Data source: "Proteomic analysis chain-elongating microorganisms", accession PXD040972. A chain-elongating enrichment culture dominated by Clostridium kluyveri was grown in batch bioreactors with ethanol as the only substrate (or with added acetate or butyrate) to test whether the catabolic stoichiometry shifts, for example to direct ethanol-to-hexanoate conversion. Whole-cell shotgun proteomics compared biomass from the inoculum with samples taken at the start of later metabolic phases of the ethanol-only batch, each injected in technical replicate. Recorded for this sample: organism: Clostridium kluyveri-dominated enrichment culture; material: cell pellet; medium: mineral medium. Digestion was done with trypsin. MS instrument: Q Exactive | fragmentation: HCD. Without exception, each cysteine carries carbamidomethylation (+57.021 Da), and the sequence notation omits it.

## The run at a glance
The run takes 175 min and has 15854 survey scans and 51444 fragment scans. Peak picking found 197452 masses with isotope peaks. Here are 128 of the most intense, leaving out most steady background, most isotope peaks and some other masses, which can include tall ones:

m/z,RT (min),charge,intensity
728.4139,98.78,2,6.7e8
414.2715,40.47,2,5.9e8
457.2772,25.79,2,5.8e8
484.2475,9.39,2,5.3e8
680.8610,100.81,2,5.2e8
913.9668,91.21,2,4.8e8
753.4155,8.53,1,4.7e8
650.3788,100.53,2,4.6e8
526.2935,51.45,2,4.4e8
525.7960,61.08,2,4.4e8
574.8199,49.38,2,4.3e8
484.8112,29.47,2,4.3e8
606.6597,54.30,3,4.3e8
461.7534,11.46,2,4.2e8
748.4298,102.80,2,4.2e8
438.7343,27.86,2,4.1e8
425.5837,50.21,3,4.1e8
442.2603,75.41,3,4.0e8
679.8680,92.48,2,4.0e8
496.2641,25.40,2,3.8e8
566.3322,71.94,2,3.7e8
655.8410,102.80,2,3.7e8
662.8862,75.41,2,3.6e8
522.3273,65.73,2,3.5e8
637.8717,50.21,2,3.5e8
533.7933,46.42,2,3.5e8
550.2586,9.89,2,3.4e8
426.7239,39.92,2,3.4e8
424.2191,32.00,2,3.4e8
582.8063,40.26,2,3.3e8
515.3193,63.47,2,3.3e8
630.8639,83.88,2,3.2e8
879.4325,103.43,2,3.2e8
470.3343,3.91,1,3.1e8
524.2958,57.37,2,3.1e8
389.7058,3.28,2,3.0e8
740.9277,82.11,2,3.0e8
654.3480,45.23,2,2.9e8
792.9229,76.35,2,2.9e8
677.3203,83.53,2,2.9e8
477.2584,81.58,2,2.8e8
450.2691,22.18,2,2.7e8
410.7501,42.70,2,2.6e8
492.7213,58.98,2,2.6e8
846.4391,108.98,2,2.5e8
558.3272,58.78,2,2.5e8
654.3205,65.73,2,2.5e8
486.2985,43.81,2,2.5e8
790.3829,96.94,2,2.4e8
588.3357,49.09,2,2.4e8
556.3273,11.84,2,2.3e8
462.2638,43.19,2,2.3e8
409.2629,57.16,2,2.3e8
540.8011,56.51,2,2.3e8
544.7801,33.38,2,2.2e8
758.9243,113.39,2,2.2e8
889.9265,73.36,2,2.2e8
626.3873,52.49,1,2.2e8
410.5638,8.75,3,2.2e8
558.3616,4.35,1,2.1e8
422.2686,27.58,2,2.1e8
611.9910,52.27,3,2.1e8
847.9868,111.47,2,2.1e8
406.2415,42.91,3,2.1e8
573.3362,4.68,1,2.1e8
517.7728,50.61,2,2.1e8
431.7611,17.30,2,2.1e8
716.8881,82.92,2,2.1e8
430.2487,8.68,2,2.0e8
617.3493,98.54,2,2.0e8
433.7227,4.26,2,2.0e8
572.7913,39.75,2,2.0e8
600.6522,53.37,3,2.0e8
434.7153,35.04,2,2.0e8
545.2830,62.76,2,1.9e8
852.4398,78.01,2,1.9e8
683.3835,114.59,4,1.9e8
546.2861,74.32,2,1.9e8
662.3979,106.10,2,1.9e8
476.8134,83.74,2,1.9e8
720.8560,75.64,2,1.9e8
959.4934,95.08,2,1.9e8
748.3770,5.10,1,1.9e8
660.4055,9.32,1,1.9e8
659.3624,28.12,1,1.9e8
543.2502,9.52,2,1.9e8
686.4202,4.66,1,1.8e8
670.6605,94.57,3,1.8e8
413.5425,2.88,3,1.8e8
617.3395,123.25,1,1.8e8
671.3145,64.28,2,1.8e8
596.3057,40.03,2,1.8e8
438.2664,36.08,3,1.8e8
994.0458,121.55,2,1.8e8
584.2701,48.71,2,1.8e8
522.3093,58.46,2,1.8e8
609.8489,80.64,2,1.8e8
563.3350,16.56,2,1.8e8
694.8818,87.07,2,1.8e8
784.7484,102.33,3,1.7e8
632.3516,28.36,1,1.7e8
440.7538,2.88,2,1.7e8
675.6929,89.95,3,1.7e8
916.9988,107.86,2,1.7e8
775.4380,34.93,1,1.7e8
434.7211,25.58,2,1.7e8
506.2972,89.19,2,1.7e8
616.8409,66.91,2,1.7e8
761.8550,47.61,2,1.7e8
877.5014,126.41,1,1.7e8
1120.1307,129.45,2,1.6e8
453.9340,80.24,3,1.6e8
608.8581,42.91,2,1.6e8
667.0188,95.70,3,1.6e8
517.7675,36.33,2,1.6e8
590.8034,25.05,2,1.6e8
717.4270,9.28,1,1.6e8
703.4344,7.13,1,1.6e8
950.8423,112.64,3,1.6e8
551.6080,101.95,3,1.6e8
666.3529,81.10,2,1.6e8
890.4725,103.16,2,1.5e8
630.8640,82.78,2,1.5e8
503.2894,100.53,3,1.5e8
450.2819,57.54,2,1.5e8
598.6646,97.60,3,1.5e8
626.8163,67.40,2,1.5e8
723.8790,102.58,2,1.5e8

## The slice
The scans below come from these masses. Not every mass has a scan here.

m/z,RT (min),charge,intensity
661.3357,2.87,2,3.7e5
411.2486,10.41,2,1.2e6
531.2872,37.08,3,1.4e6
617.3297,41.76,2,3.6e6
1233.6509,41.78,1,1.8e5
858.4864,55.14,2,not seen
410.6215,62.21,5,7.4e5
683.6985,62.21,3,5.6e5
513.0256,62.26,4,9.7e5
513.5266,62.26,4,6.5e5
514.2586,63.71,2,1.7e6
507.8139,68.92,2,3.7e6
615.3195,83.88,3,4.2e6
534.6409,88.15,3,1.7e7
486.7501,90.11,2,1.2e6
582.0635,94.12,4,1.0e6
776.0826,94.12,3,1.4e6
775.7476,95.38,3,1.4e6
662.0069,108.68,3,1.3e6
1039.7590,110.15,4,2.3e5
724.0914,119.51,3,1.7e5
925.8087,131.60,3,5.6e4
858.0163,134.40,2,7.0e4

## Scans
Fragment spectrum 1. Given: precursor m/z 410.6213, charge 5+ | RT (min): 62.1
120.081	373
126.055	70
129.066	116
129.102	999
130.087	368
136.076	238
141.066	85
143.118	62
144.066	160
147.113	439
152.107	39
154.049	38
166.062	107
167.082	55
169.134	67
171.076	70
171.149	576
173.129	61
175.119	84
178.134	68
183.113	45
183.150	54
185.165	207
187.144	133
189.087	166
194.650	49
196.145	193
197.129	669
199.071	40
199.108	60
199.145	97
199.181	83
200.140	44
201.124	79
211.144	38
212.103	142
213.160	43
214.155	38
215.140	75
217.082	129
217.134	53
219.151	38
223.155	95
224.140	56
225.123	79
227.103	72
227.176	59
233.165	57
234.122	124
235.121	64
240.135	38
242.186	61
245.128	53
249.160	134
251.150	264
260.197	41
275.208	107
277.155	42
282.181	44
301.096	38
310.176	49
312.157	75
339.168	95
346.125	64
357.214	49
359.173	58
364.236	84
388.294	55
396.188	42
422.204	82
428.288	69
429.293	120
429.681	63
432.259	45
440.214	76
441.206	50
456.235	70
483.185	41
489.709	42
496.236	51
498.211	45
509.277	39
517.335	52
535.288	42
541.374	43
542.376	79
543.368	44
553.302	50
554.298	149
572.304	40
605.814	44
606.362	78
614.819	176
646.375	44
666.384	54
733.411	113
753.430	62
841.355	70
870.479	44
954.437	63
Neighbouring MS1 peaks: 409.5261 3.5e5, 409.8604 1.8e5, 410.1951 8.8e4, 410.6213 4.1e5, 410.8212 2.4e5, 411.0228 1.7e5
ID: QLDTLLHPNFHSEELKK 99%
Ions assigned:
147.113 → y1 +K
275.208 → y2 +K
388.294 → y3 +L
194.650 → y3^2
517.335 → y4 +E
646.375 → y5 +E
733.411 → y6 +S
870.479 → y7 +H
509.277 → y8^2 +F
614.819 → y10^2 +PN
129.102 → y1-18
130.087 → y1-17
605.814 → y10-18^2
224.140 → b2-18
225.123 → b2-17
339.168 → b3-18
440.214 → b4-18
441.206 → b4-17
553.302 → b5-18
666.384 → b6-18
214.155 → a2
346.125 → int SEE
359.173 → int PNF
364.236 → int LLH
483.185 → int HSEE
120.081 → Imm-F

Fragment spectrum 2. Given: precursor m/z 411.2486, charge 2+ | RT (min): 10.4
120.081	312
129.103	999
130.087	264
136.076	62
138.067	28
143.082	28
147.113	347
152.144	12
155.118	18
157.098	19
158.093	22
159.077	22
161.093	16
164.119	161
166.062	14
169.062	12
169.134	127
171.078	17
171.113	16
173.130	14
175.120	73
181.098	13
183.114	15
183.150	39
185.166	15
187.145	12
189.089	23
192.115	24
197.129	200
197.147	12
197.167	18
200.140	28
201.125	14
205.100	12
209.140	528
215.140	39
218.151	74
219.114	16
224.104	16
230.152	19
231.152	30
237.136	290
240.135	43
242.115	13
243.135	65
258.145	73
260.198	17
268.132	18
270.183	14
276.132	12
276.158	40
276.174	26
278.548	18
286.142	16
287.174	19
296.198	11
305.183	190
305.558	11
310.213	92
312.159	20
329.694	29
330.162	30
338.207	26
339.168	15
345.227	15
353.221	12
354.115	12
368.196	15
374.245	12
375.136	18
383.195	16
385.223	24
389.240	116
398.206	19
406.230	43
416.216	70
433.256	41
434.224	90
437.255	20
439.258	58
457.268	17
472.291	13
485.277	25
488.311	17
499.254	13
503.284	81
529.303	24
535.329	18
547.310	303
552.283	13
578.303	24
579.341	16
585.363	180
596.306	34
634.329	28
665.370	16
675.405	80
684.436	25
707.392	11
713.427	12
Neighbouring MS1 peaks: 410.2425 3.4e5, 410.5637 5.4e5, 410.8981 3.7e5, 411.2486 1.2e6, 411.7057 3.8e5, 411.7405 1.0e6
ID: HVPVIEK 99%
Ions assigned:
147.113 → y1 +K
276.158 → y2 +E
389.240 → y3 +I
488.311 → y4 +V
585.363 → y5 +P
684.436 → y6 +V
237.136 → b2 +HV
433.256 → b4 +PV
129.103 → y1-18
130.087 → y1-17
258.145 → y2-18
209.140 → a2
296.198 → int VPV
310.213 → int PVI
439.258 → int PVIE

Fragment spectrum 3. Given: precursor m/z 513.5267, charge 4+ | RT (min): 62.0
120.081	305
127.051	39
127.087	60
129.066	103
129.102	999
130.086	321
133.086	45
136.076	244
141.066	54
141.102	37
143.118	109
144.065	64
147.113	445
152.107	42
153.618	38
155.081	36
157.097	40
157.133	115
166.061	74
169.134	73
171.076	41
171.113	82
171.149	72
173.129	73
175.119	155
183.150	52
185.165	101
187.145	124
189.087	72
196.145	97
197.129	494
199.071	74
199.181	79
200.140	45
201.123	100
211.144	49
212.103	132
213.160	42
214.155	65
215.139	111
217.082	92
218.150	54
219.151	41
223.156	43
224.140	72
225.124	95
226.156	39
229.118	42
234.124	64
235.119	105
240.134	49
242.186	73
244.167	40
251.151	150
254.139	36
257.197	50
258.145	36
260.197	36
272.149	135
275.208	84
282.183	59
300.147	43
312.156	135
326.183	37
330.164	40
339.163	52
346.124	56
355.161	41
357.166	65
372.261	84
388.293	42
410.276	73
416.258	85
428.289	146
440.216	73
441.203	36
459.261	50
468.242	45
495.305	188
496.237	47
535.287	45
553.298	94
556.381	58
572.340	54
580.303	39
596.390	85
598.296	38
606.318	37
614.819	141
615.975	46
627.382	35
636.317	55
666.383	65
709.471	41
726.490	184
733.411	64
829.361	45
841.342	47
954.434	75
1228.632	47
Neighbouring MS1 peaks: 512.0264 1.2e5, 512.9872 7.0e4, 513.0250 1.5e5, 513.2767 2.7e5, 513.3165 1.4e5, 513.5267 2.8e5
ID: QLDTLLHPNFHSEELKK at M+2 90%
Ions assigned:
147.113 → y1 +K
275.208 → y2 +K
388.293 → y3 +L
733.411 → y6 +SEE
1228.632 → y10
614.819 → y10^2
129.102 → y1-18
130.086 → y1-17
257.197 → y2-18
224.140 → b2-18
225.124 → b2-17
339.163 → b3-18
440.216 → b4-18
441.203 → b4-17
553.298 → b5-18
666.383 → b6-18
214.155 → a2
312.156 → int LDT-18
330.164 → int LDT
346.124 → int SEE
120.081 → Imm-F

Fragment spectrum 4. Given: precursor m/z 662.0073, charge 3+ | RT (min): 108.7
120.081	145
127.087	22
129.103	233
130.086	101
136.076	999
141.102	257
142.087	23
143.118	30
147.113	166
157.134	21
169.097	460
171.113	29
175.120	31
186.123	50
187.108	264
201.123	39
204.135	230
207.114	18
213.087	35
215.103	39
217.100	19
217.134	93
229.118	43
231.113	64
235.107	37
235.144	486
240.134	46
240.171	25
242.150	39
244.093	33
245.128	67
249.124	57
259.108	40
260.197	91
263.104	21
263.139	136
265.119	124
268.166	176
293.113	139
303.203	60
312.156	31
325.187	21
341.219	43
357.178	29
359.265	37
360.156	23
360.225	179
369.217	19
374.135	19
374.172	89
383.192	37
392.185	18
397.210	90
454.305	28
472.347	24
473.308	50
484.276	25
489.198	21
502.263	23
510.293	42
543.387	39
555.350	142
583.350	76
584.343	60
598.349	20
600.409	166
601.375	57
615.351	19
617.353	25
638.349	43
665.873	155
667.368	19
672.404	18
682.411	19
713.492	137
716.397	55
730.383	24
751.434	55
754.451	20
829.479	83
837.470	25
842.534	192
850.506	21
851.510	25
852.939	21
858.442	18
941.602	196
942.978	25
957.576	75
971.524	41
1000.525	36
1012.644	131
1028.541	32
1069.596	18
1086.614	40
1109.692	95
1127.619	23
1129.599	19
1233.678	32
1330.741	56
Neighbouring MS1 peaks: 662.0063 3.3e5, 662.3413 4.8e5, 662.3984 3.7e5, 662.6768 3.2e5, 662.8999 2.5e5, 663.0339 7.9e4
ID: VYEFDPFEKLDQIGVGK 99%
Ions assigned:
147.113 → y1 +K
204.135 → y2 +G
303.203 → y3 +V
360.225 → y4 +G
473.308 → y5 +I
601.375 → y6 +Q
716.397 → y7 +D
829.479 → y8 +L
957.576 → y9 +K
1086.614 → y10 +E
1233.678 → y11 +F
617.353 → y11^2
1330.741 → y12 +P
665.873 → y12^2
942.978 → y16^2
263.139 → b2 +VY
392.185 → b3 +E
129.103 → y1-18
130.086 → y1-17
186.123 → y2-18
187.108 → y2-17
584.343 → y6-17
1069.596 → y10-17
852.939 → y15-17^2
245.128 → b2-18
374.172 → b3-18
235.144 → a2
143.118 → int IG-28
171.113 → int IG
201.123 → int LD-28
213.087 → int DP
229.118 → int LD
235.107 → int FD-28
242.150 → int QI
244.093 → int DQ
263.104 → int FD
265.119 → int YE-28
293.113 → int YE
357.178 → int LDQ
360.156 → int FDP
489.198 → int EFDP
502.263 → int PFEK
615.351 → int PFEKL
730.383 → int PFEKLD
120.081 → Imm-F
136.076 → Imm-Y

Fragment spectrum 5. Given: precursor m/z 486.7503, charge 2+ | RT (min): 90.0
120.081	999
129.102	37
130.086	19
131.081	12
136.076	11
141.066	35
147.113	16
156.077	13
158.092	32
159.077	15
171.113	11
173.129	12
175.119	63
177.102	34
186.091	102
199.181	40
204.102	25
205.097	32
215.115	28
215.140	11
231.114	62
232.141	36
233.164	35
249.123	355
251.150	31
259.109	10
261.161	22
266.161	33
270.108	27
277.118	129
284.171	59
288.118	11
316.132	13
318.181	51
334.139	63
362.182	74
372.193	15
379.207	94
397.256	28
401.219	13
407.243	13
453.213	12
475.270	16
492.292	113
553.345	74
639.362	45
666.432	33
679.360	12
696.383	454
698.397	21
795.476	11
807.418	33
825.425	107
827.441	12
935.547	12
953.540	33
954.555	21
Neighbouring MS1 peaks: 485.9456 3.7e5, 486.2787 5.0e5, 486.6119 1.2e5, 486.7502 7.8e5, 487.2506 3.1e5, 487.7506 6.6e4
ID: FEGFIFGR 99%
Ions assigned:
175.119 → y1 +R
232.141 → y2 +G
379.207 → y3 +F
492.292 → y4 +I
639.362 → y5 +F
696.383 → y6 +G
825.425 → y7 +E
277.118 → b2 +FE
334.139 → b3 +G
158.092 → y1-17
215.115 → y2-17
362.182 → y3-17
475.270 → y4-17
679.360 → y6-17
807.418 → y7-18
259.109 → b2-18
316.132 → b3-18
249.123 → a2
177.102 → int GF-28
205.097 → int GF
233.164 → int FI-28
261.161 → int FI
318.181 → int GFI
120.081 → Imm-F

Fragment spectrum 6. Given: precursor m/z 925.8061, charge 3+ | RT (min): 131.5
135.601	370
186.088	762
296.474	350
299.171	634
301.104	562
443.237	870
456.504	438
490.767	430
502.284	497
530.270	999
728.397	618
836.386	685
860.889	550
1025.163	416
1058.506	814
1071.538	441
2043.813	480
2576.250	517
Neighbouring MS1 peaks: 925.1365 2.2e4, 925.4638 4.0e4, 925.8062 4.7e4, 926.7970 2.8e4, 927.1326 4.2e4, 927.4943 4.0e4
ID: NAIEAGVNVSLETGM[Oxidation]LVNSEVVSGPNR at M+3 60%
Ions assigned:
443.237 → y4
530.270 → y5 +S
728.397 → y7 +VV
1058.506 → y10 +NSE
186.088 → b2 +NA
299.171 → b3 +I

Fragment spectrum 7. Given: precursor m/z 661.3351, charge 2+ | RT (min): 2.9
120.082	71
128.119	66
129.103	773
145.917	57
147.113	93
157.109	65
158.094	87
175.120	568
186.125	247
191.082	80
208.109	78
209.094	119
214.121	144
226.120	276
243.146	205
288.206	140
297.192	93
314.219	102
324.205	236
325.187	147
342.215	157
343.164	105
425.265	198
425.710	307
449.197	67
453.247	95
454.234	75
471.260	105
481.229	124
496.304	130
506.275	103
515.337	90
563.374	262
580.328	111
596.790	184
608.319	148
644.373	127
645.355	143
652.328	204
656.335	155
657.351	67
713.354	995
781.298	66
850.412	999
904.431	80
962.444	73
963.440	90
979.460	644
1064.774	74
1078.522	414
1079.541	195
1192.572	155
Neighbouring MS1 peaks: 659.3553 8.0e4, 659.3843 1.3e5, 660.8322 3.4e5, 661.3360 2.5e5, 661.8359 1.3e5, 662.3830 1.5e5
ID: KNVEHGCAHIR at M+1 99%
Ions assigned:
175.120 → y1 +R
288.206 → y2 +I
425.265 → y3 +H
496.304 → y4 +A
656.335 → y5 +C
713.354 → y6 +G
850.412 → y7 +H
425.710 → y7^2
979.460 → y8 +E
1078.522 → y9 +V
1192.572 → y10 +N
596.790 → y10^2
243.146 → b2 +KN
342.215 → b3 +V
471.260 → b4 +E
608.319 → b5 +H
157.109 → y1-18
158.094 → y1-17
962.444 → y8-17
481.229 → y8-18^2
226.120 → b2-17
324.205 → b3-18
325.187 → b3-17
453.247 → b4-18
454.234 → b4-17
314.219 → a3
580.328 → a5
652.328 → parent-17^2
186.125 → int NV-28
214.121 → int NV
343.164 → int NVE
963.440 → y8-17 isotope

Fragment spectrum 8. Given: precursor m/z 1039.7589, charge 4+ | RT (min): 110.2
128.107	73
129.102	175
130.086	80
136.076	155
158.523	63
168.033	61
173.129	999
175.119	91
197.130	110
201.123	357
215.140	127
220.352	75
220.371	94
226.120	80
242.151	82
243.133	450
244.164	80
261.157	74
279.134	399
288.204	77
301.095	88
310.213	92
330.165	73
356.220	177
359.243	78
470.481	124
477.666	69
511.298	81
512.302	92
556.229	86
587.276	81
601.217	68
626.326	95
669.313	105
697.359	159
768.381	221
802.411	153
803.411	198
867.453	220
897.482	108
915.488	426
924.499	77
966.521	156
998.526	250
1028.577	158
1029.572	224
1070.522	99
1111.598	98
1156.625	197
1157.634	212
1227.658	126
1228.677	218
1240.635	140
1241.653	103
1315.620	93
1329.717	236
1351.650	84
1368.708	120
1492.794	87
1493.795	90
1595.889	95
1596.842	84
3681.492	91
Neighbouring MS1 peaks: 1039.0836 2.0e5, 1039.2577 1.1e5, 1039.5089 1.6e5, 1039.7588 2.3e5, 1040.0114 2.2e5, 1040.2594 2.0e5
ID: TVESSNSTLHTTQQQTSAIQETNAN[Deamidated]LQEITSIADHLNK at M+2 45%; or TVESSNSTLHTTQQQTSAIQETN[Deamidated]ANLQEITSIADHLNK at M+2 25%; or TVESSNSTLHTTQQQTSAIQ[Deamidated]ETNANLQEITSIADHLNK at M+2 5%; or TVESSN[Deamidated]STLHTTQQQTSAIQETNANLQEITSIADHLNK at M+2 5%
Ions assigned (first sequence):
261.157 → y2 +NK
511.298 → y4 +HL
626.326 → y5 +D
697.359 → y6 +A
897.482 → y8 +SI
998.526 → y9 +T
1111.598 → y10 +I
1240.635 → y11 +E
1368.708 → y12 +Q
1596.842 → y14 +N[Deamidated]L
1070.522 → y19^2
1351.650 → y37^3
201.123 → b2 +TV
330.165 → b3 +E
129.102 → y1-18
130.086 → y1-17
173.129 → a2
512.302 → y4 isotope

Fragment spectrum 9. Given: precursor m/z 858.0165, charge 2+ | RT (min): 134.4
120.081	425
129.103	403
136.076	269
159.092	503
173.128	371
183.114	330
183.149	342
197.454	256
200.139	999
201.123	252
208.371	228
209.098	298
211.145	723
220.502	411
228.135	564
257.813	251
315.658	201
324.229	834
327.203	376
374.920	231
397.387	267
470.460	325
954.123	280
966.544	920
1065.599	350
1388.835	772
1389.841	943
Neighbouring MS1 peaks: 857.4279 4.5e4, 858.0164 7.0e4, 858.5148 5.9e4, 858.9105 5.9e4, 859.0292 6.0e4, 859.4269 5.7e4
ID: NLVPILVPLFISSFR 90%
Ions assigned:
966.544 → y8
1388.835 → y12
228.135 → b2 +NL
327.203 → b3 +V
200.139 → a2
324.229 → int PIL
120.081 → Imm-F
1389.841 → y12 isotope

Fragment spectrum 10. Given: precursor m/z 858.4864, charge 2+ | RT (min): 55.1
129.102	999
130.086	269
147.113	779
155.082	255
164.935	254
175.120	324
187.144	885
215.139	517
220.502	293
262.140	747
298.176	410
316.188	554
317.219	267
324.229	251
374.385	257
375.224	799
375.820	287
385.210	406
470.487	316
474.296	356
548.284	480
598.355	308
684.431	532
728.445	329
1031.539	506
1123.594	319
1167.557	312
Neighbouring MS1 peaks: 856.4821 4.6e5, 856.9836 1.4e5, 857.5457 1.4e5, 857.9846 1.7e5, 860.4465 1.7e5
ID: TITVSTNKGEPIVLDK at M+1 90%
Ions assigned:
147.113 → y1 +K
262.140 → y2 +D
375.224 → y3 +L
474.296 → y4 +V
684.431 → y6 +PI
215.139 → b2 +TI
316.188 → b3 +T
1031.539 → b10
129.102 → y1-18
130.086 → y1-17
298.176 → b3-18
187.144 → a2

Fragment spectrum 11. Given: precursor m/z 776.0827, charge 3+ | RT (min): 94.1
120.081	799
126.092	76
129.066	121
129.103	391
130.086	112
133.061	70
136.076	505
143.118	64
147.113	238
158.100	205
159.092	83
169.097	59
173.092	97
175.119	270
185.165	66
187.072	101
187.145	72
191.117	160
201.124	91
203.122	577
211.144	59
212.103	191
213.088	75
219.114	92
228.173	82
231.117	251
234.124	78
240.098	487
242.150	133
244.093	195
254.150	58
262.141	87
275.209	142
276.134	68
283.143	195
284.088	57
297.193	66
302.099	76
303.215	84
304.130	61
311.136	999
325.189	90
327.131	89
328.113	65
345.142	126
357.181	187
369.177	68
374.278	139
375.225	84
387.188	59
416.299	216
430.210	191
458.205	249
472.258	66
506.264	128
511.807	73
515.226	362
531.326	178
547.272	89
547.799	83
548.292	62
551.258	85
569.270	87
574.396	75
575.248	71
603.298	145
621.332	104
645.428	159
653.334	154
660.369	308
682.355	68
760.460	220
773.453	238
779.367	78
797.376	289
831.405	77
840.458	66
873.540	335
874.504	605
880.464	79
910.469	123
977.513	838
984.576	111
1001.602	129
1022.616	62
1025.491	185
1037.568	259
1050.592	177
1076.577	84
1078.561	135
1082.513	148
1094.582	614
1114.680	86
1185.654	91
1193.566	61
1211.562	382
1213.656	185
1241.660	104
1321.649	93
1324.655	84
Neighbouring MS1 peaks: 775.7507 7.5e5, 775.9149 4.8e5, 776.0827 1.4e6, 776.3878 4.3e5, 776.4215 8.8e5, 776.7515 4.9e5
ID: EARPDLDIDGELQLDASLVKK at M+1 99%
Ions assigned:
147.113 → y1 +K
275.209 → y2 +K
374.278 → y3 +V
574.396 → y5 +SL
645.428 → y6 +A
760.460 → y7 +D
873.540 → y8 +L
1001.602 → y9 +Q
1114.680 → y10 +L
569.270 → b5
682.355 → b6 +L
797.376 → b7 +D
910.469 → b8 +I
1025.491 → b9 +D
1082.513 → b10 +G
1211.562 → b11 +E
1324.655 → b12 +L
129.103 → y1-18
130.086 → y1-17
984.576 → y9-17
219.114 → b4-17^2
551.258 → b5-18
276.134 → b5-18^2
779.367 → b7-18
173.092 → a2
284.088 → int DGE-18
302.099 → int DGE
357.181 → int QLD
387.188 → int LDAS

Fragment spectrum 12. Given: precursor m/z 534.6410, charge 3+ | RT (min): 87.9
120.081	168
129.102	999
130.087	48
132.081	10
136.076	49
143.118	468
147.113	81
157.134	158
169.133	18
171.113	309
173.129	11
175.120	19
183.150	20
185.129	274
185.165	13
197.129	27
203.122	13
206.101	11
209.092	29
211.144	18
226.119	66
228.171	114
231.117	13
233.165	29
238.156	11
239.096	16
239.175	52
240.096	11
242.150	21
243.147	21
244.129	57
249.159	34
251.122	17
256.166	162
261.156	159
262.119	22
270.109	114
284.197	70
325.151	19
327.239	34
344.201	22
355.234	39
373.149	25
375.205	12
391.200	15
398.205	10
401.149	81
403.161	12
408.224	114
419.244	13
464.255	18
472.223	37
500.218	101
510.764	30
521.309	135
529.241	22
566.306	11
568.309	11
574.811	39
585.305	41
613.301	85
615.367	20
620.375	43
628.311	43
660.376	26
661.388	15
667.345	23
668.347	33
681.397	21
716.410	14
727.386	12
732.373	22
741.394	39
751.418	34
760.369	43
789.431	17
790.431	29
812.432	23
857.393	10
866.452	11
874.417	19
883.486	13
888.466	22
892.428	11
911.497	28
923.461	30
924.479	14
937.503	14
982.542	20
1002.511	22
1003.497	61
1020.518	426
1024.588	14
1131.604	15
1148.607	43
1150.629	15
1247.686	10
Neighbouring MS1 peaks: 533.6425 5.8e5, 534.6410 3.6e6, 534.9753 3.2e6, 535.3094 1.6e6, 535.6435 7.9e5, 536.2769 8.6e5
ID: GILAVGTDLFHIFAK 75%
Ions assigned:
147.113 → y1 +K
615.367 → y5
1148.607 → y10
574.811 → y10^2
1247.686 → y11 +V
716.410 → y13^2 +LA
171.113 → b2 +GI
284.197 → b3 +L
355.234 → b4 +A
727.386 → b8
129.102 → y1-18
130.087 → y1-17
1131.604 → y10-17
566.306 → y10-17^2
143.118 → a2
327.239 → a4
120.081 → Imm-F

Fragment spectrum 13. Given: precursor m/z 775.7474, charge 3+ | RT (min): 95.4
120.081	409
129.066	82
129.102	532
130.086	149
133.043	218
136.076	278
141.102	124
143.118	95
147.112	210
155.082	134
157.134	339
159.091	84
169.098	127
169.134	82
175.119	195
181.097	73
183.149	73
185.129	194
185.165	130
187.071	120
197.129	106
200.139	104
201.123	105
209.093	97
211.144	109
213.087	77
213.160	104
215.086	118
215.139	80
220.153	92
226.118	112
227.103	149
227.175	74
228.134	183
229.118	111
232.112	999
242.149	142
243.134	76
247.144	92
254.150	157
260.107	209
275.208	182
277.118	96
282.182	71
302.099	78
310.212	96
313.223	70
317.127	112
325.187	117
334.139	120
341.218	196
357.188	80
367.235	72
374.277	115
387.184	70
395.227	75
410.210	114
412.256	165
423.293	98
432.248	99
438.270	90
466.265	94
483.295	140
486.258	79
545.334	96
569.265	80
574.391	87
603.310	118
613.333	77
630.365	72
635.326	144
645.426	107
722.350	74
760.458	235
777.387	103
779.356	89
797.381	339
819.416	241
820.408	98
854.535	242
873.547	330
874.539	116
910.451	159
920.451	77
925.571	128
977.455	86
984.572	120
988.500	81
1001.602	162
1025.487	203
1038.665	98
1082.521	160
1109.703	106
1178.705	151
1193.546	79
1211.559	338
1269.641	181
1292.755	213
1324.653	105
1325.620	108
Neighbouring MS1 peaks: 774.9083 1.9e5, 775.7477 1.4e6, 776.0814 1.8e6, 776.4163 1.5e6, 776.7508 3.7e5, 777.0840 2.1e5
ID: EARPDLDIDGELQLDASLVKK 99%
Ions assigned:
147.112 → y1 +K
275.208 → y2 +K
374.277 → y3 +V
574.391 → y5 +SL
645.426 → y6 +A
760.458 → y7 +D
873.547 → y8 +L
1001.602 → y9 +Q
357.188 → b3 +EAR
569.265 → b5 +PD
797.381 → b7 +LD
910.451 → b8 +I
1025.487 → b9 +D
1082.521 → b10 +G
1211.559 → b11 +E
1324.653 → b12 +L
129.102 → y1-18
130.086 → y1-17
984.572 → y9-17
779.356 → b7-18
1193.546 → b11-18
302.099 → int DGE

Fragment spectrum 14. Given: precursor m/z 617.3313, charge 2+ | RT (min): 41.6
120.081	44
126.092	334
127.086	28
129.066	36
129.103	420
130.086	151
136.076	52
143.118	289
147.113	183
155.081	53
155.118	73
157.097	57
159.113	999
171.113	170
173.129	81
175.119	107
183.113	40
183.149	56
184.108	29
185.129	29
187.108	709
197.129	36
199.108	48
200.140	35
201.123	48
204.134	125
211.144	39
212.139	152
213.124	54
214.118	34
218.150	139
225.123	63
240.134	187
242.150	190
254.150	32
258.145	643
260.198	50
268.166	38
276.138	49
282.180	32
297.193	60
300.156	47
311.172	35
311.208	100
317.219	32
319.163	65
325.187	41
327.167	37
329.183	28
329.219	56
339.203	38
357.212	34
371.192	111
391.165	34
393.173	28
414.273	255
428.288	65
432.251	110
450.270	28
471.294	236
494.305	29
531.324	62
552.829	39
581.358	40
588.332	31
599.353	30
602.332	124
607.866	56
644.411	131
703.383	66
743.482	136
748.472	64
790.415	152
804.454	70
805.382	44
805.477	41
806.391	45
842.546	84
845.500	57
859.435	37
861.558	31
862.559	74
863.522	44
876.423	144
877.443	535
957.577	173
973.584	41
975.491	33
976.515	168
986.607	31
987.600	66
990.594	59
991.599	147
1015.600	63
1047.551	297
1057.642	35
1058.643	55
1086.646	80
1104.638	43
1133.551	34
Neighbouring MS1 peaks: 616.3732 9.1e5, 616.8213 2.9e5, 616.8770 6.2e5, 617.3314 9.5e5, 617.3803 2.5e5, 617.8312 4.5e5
ID: SVAVSSTMGPGIK 99%
Ions assigned:
147.113 → y1 +K
260.198 → y2 +I
317.219 → y3 +G
414.273 → y4 +P
471.294 → y5 +G
602.332 → y6 +M
703.383 → y7 +T
790.415 → y8 +S
877.443 → y9 +S
976.515 → y10 +V
1047.551 → y11 +A
187.108 → b2 +SV
258.145 → b3 +A
357.212 → b4 +V
129.103 → y1-18
130.086 → y1-17
859.435 → y9-18
240.134 → b3-18
339.203 → b4-18
159.113 → a2
329.219 → a4
127.086 → int GP-28
143.118 → int VA-28
155.081 → int GP
171.113 → int VA
268.166 → int PGI
325.187 → int GPGI

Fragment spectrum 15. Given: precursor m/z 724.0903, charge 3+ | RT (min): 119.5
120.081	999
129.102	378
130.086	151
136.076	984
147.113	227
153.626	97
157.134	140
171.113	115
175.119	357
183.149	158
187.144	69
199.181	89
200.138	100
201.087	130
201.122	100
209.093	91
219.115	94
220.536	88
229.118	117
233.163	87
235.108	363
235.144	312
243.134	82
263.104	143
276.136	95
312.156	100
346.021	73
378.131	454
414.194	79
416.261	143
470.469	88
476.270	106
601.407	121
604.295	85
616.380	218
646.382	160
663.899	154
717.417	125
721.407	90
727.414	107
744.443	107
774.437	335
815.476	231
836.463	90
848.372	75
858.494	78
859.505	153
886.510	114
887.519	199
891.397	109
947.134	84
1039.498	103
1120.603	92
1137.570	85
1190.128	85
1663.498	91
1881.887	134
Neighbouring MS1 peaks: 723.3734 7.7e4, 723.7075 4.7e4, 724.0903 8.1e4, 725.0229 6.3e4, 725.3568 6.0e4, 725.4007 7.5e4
ID: KVFLIEEPLAAAIGAGIDITK at M+1 90%
Ions assigned:
147.113 → y1 +K
476.270 → y4 +DIT
646.382 → y6 +GI
717.417 → y7 +A
774.437 → y8 +G
887.519 → y9 +I
601.407 → b5
859.505 → b7 +EE
129.102 → y1-18
130.086 → y1-17
120.081 → Imm-F

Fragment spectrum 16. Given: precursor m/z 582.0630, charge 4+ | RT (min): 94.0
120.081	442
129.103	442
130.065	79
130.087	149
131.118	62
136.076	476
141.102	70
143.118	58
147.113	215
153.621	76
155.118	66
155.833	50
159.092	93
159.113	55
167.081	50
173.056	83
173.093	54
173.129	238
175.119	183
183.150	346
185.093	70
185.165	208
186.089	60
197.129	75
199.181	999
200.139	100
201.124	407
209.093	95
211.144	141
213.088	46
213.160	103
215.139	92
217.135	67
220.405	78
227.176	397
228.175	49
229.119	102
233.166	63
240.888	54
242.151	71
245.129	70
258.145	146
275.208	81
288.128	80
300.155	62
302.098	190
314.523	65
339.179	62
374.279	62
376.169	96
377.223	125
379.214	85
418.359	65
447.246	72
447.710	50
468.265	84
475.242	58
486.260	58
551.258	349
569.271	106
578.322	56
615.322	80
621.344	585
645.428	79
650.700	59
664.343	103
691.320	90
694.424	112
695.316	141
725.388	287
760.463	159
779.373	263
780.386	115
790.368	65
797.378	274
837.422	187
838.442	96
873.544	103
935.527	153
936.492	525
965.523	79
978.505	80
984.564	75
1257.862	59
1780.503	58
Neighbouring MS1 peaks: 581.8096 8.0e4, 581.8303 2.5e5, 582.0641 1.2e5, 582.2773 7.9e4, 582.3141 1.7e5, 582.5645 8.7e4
Same neutral mass as scan 13, in a different charge state. The peaks in common include scan 13's b5, b7, y1, y2, y3, y6, y7 and y8.
ID: EARPDLDIDGELQLDASLVKK 90%
Ions assigned:
147.113 → y1 +K
275.208 → y2 +K
374.279 → y3 +V
645.428 → y6 +ASL
760.463 → y7 +D
873.544 → y8 +L
936.492 → y17^2
569.271 → b5
797.378 → b7 +LD
129.103 → y1-18
130.087 → y1-17
984.564 → y9-17
339.179 → b3-18
551.258 → b5-18
664.343 → b6-18
779.373 → b7-18
173.093 → a2
300.155 → int GEL
302.098 → int DGE

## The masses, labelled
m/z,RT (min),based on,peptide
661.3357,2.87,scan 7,KNVEHGCAHIR at M+1
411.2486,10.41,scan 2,HVPVIEK
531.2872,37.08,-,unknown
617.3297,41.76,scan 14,SVAVSSTMGPGIK
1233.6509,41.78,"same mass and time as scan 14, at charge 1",SVAVSSTMGPGIK
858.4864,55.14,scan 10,TITVSTNKGEPIVLDK at M+1
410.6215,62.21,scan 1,QLDTLLHPNFHSEELKK
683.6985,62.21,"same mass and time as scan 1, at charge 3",QLDTLLHPNFHSEELKK
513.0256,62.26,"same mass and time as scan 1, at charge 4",QLDTLLHPNFHSEELKK
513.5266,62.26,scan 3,QLDTLLHPNFHSEELKK at M+2
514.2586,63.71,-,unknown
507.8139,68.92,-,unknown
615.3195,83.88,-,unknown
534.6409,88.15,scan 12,GILAVGTDLFHIFAK (uncertain)
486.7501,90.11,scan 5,FEGFIFGR
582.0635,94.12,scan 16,EARPDLDIDGELQLDASLVKK
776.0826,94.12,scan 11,EARPDLDIDGELQLDASLVKK at M+1
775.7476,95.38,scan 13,EARPDLDIDGELQLDASLVKK
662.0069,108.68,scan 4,VYEFDPFEKLDQIGVGK
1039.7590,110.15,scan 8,TVESSNSTLHTTQQQTSAIQETNAN[Deamidated]LQEITSIADHLNK at M+2 (uncertain)
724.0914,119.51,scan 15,KVFLIEEPLAAAIGAGIDITK at M+1
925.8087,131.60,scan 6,NAIEAGVNVSLETGM[Oxidation]LVNSEVVSGPNR at M+3 (uncertain)
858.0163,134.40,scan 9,NLVPILVPLFISSFR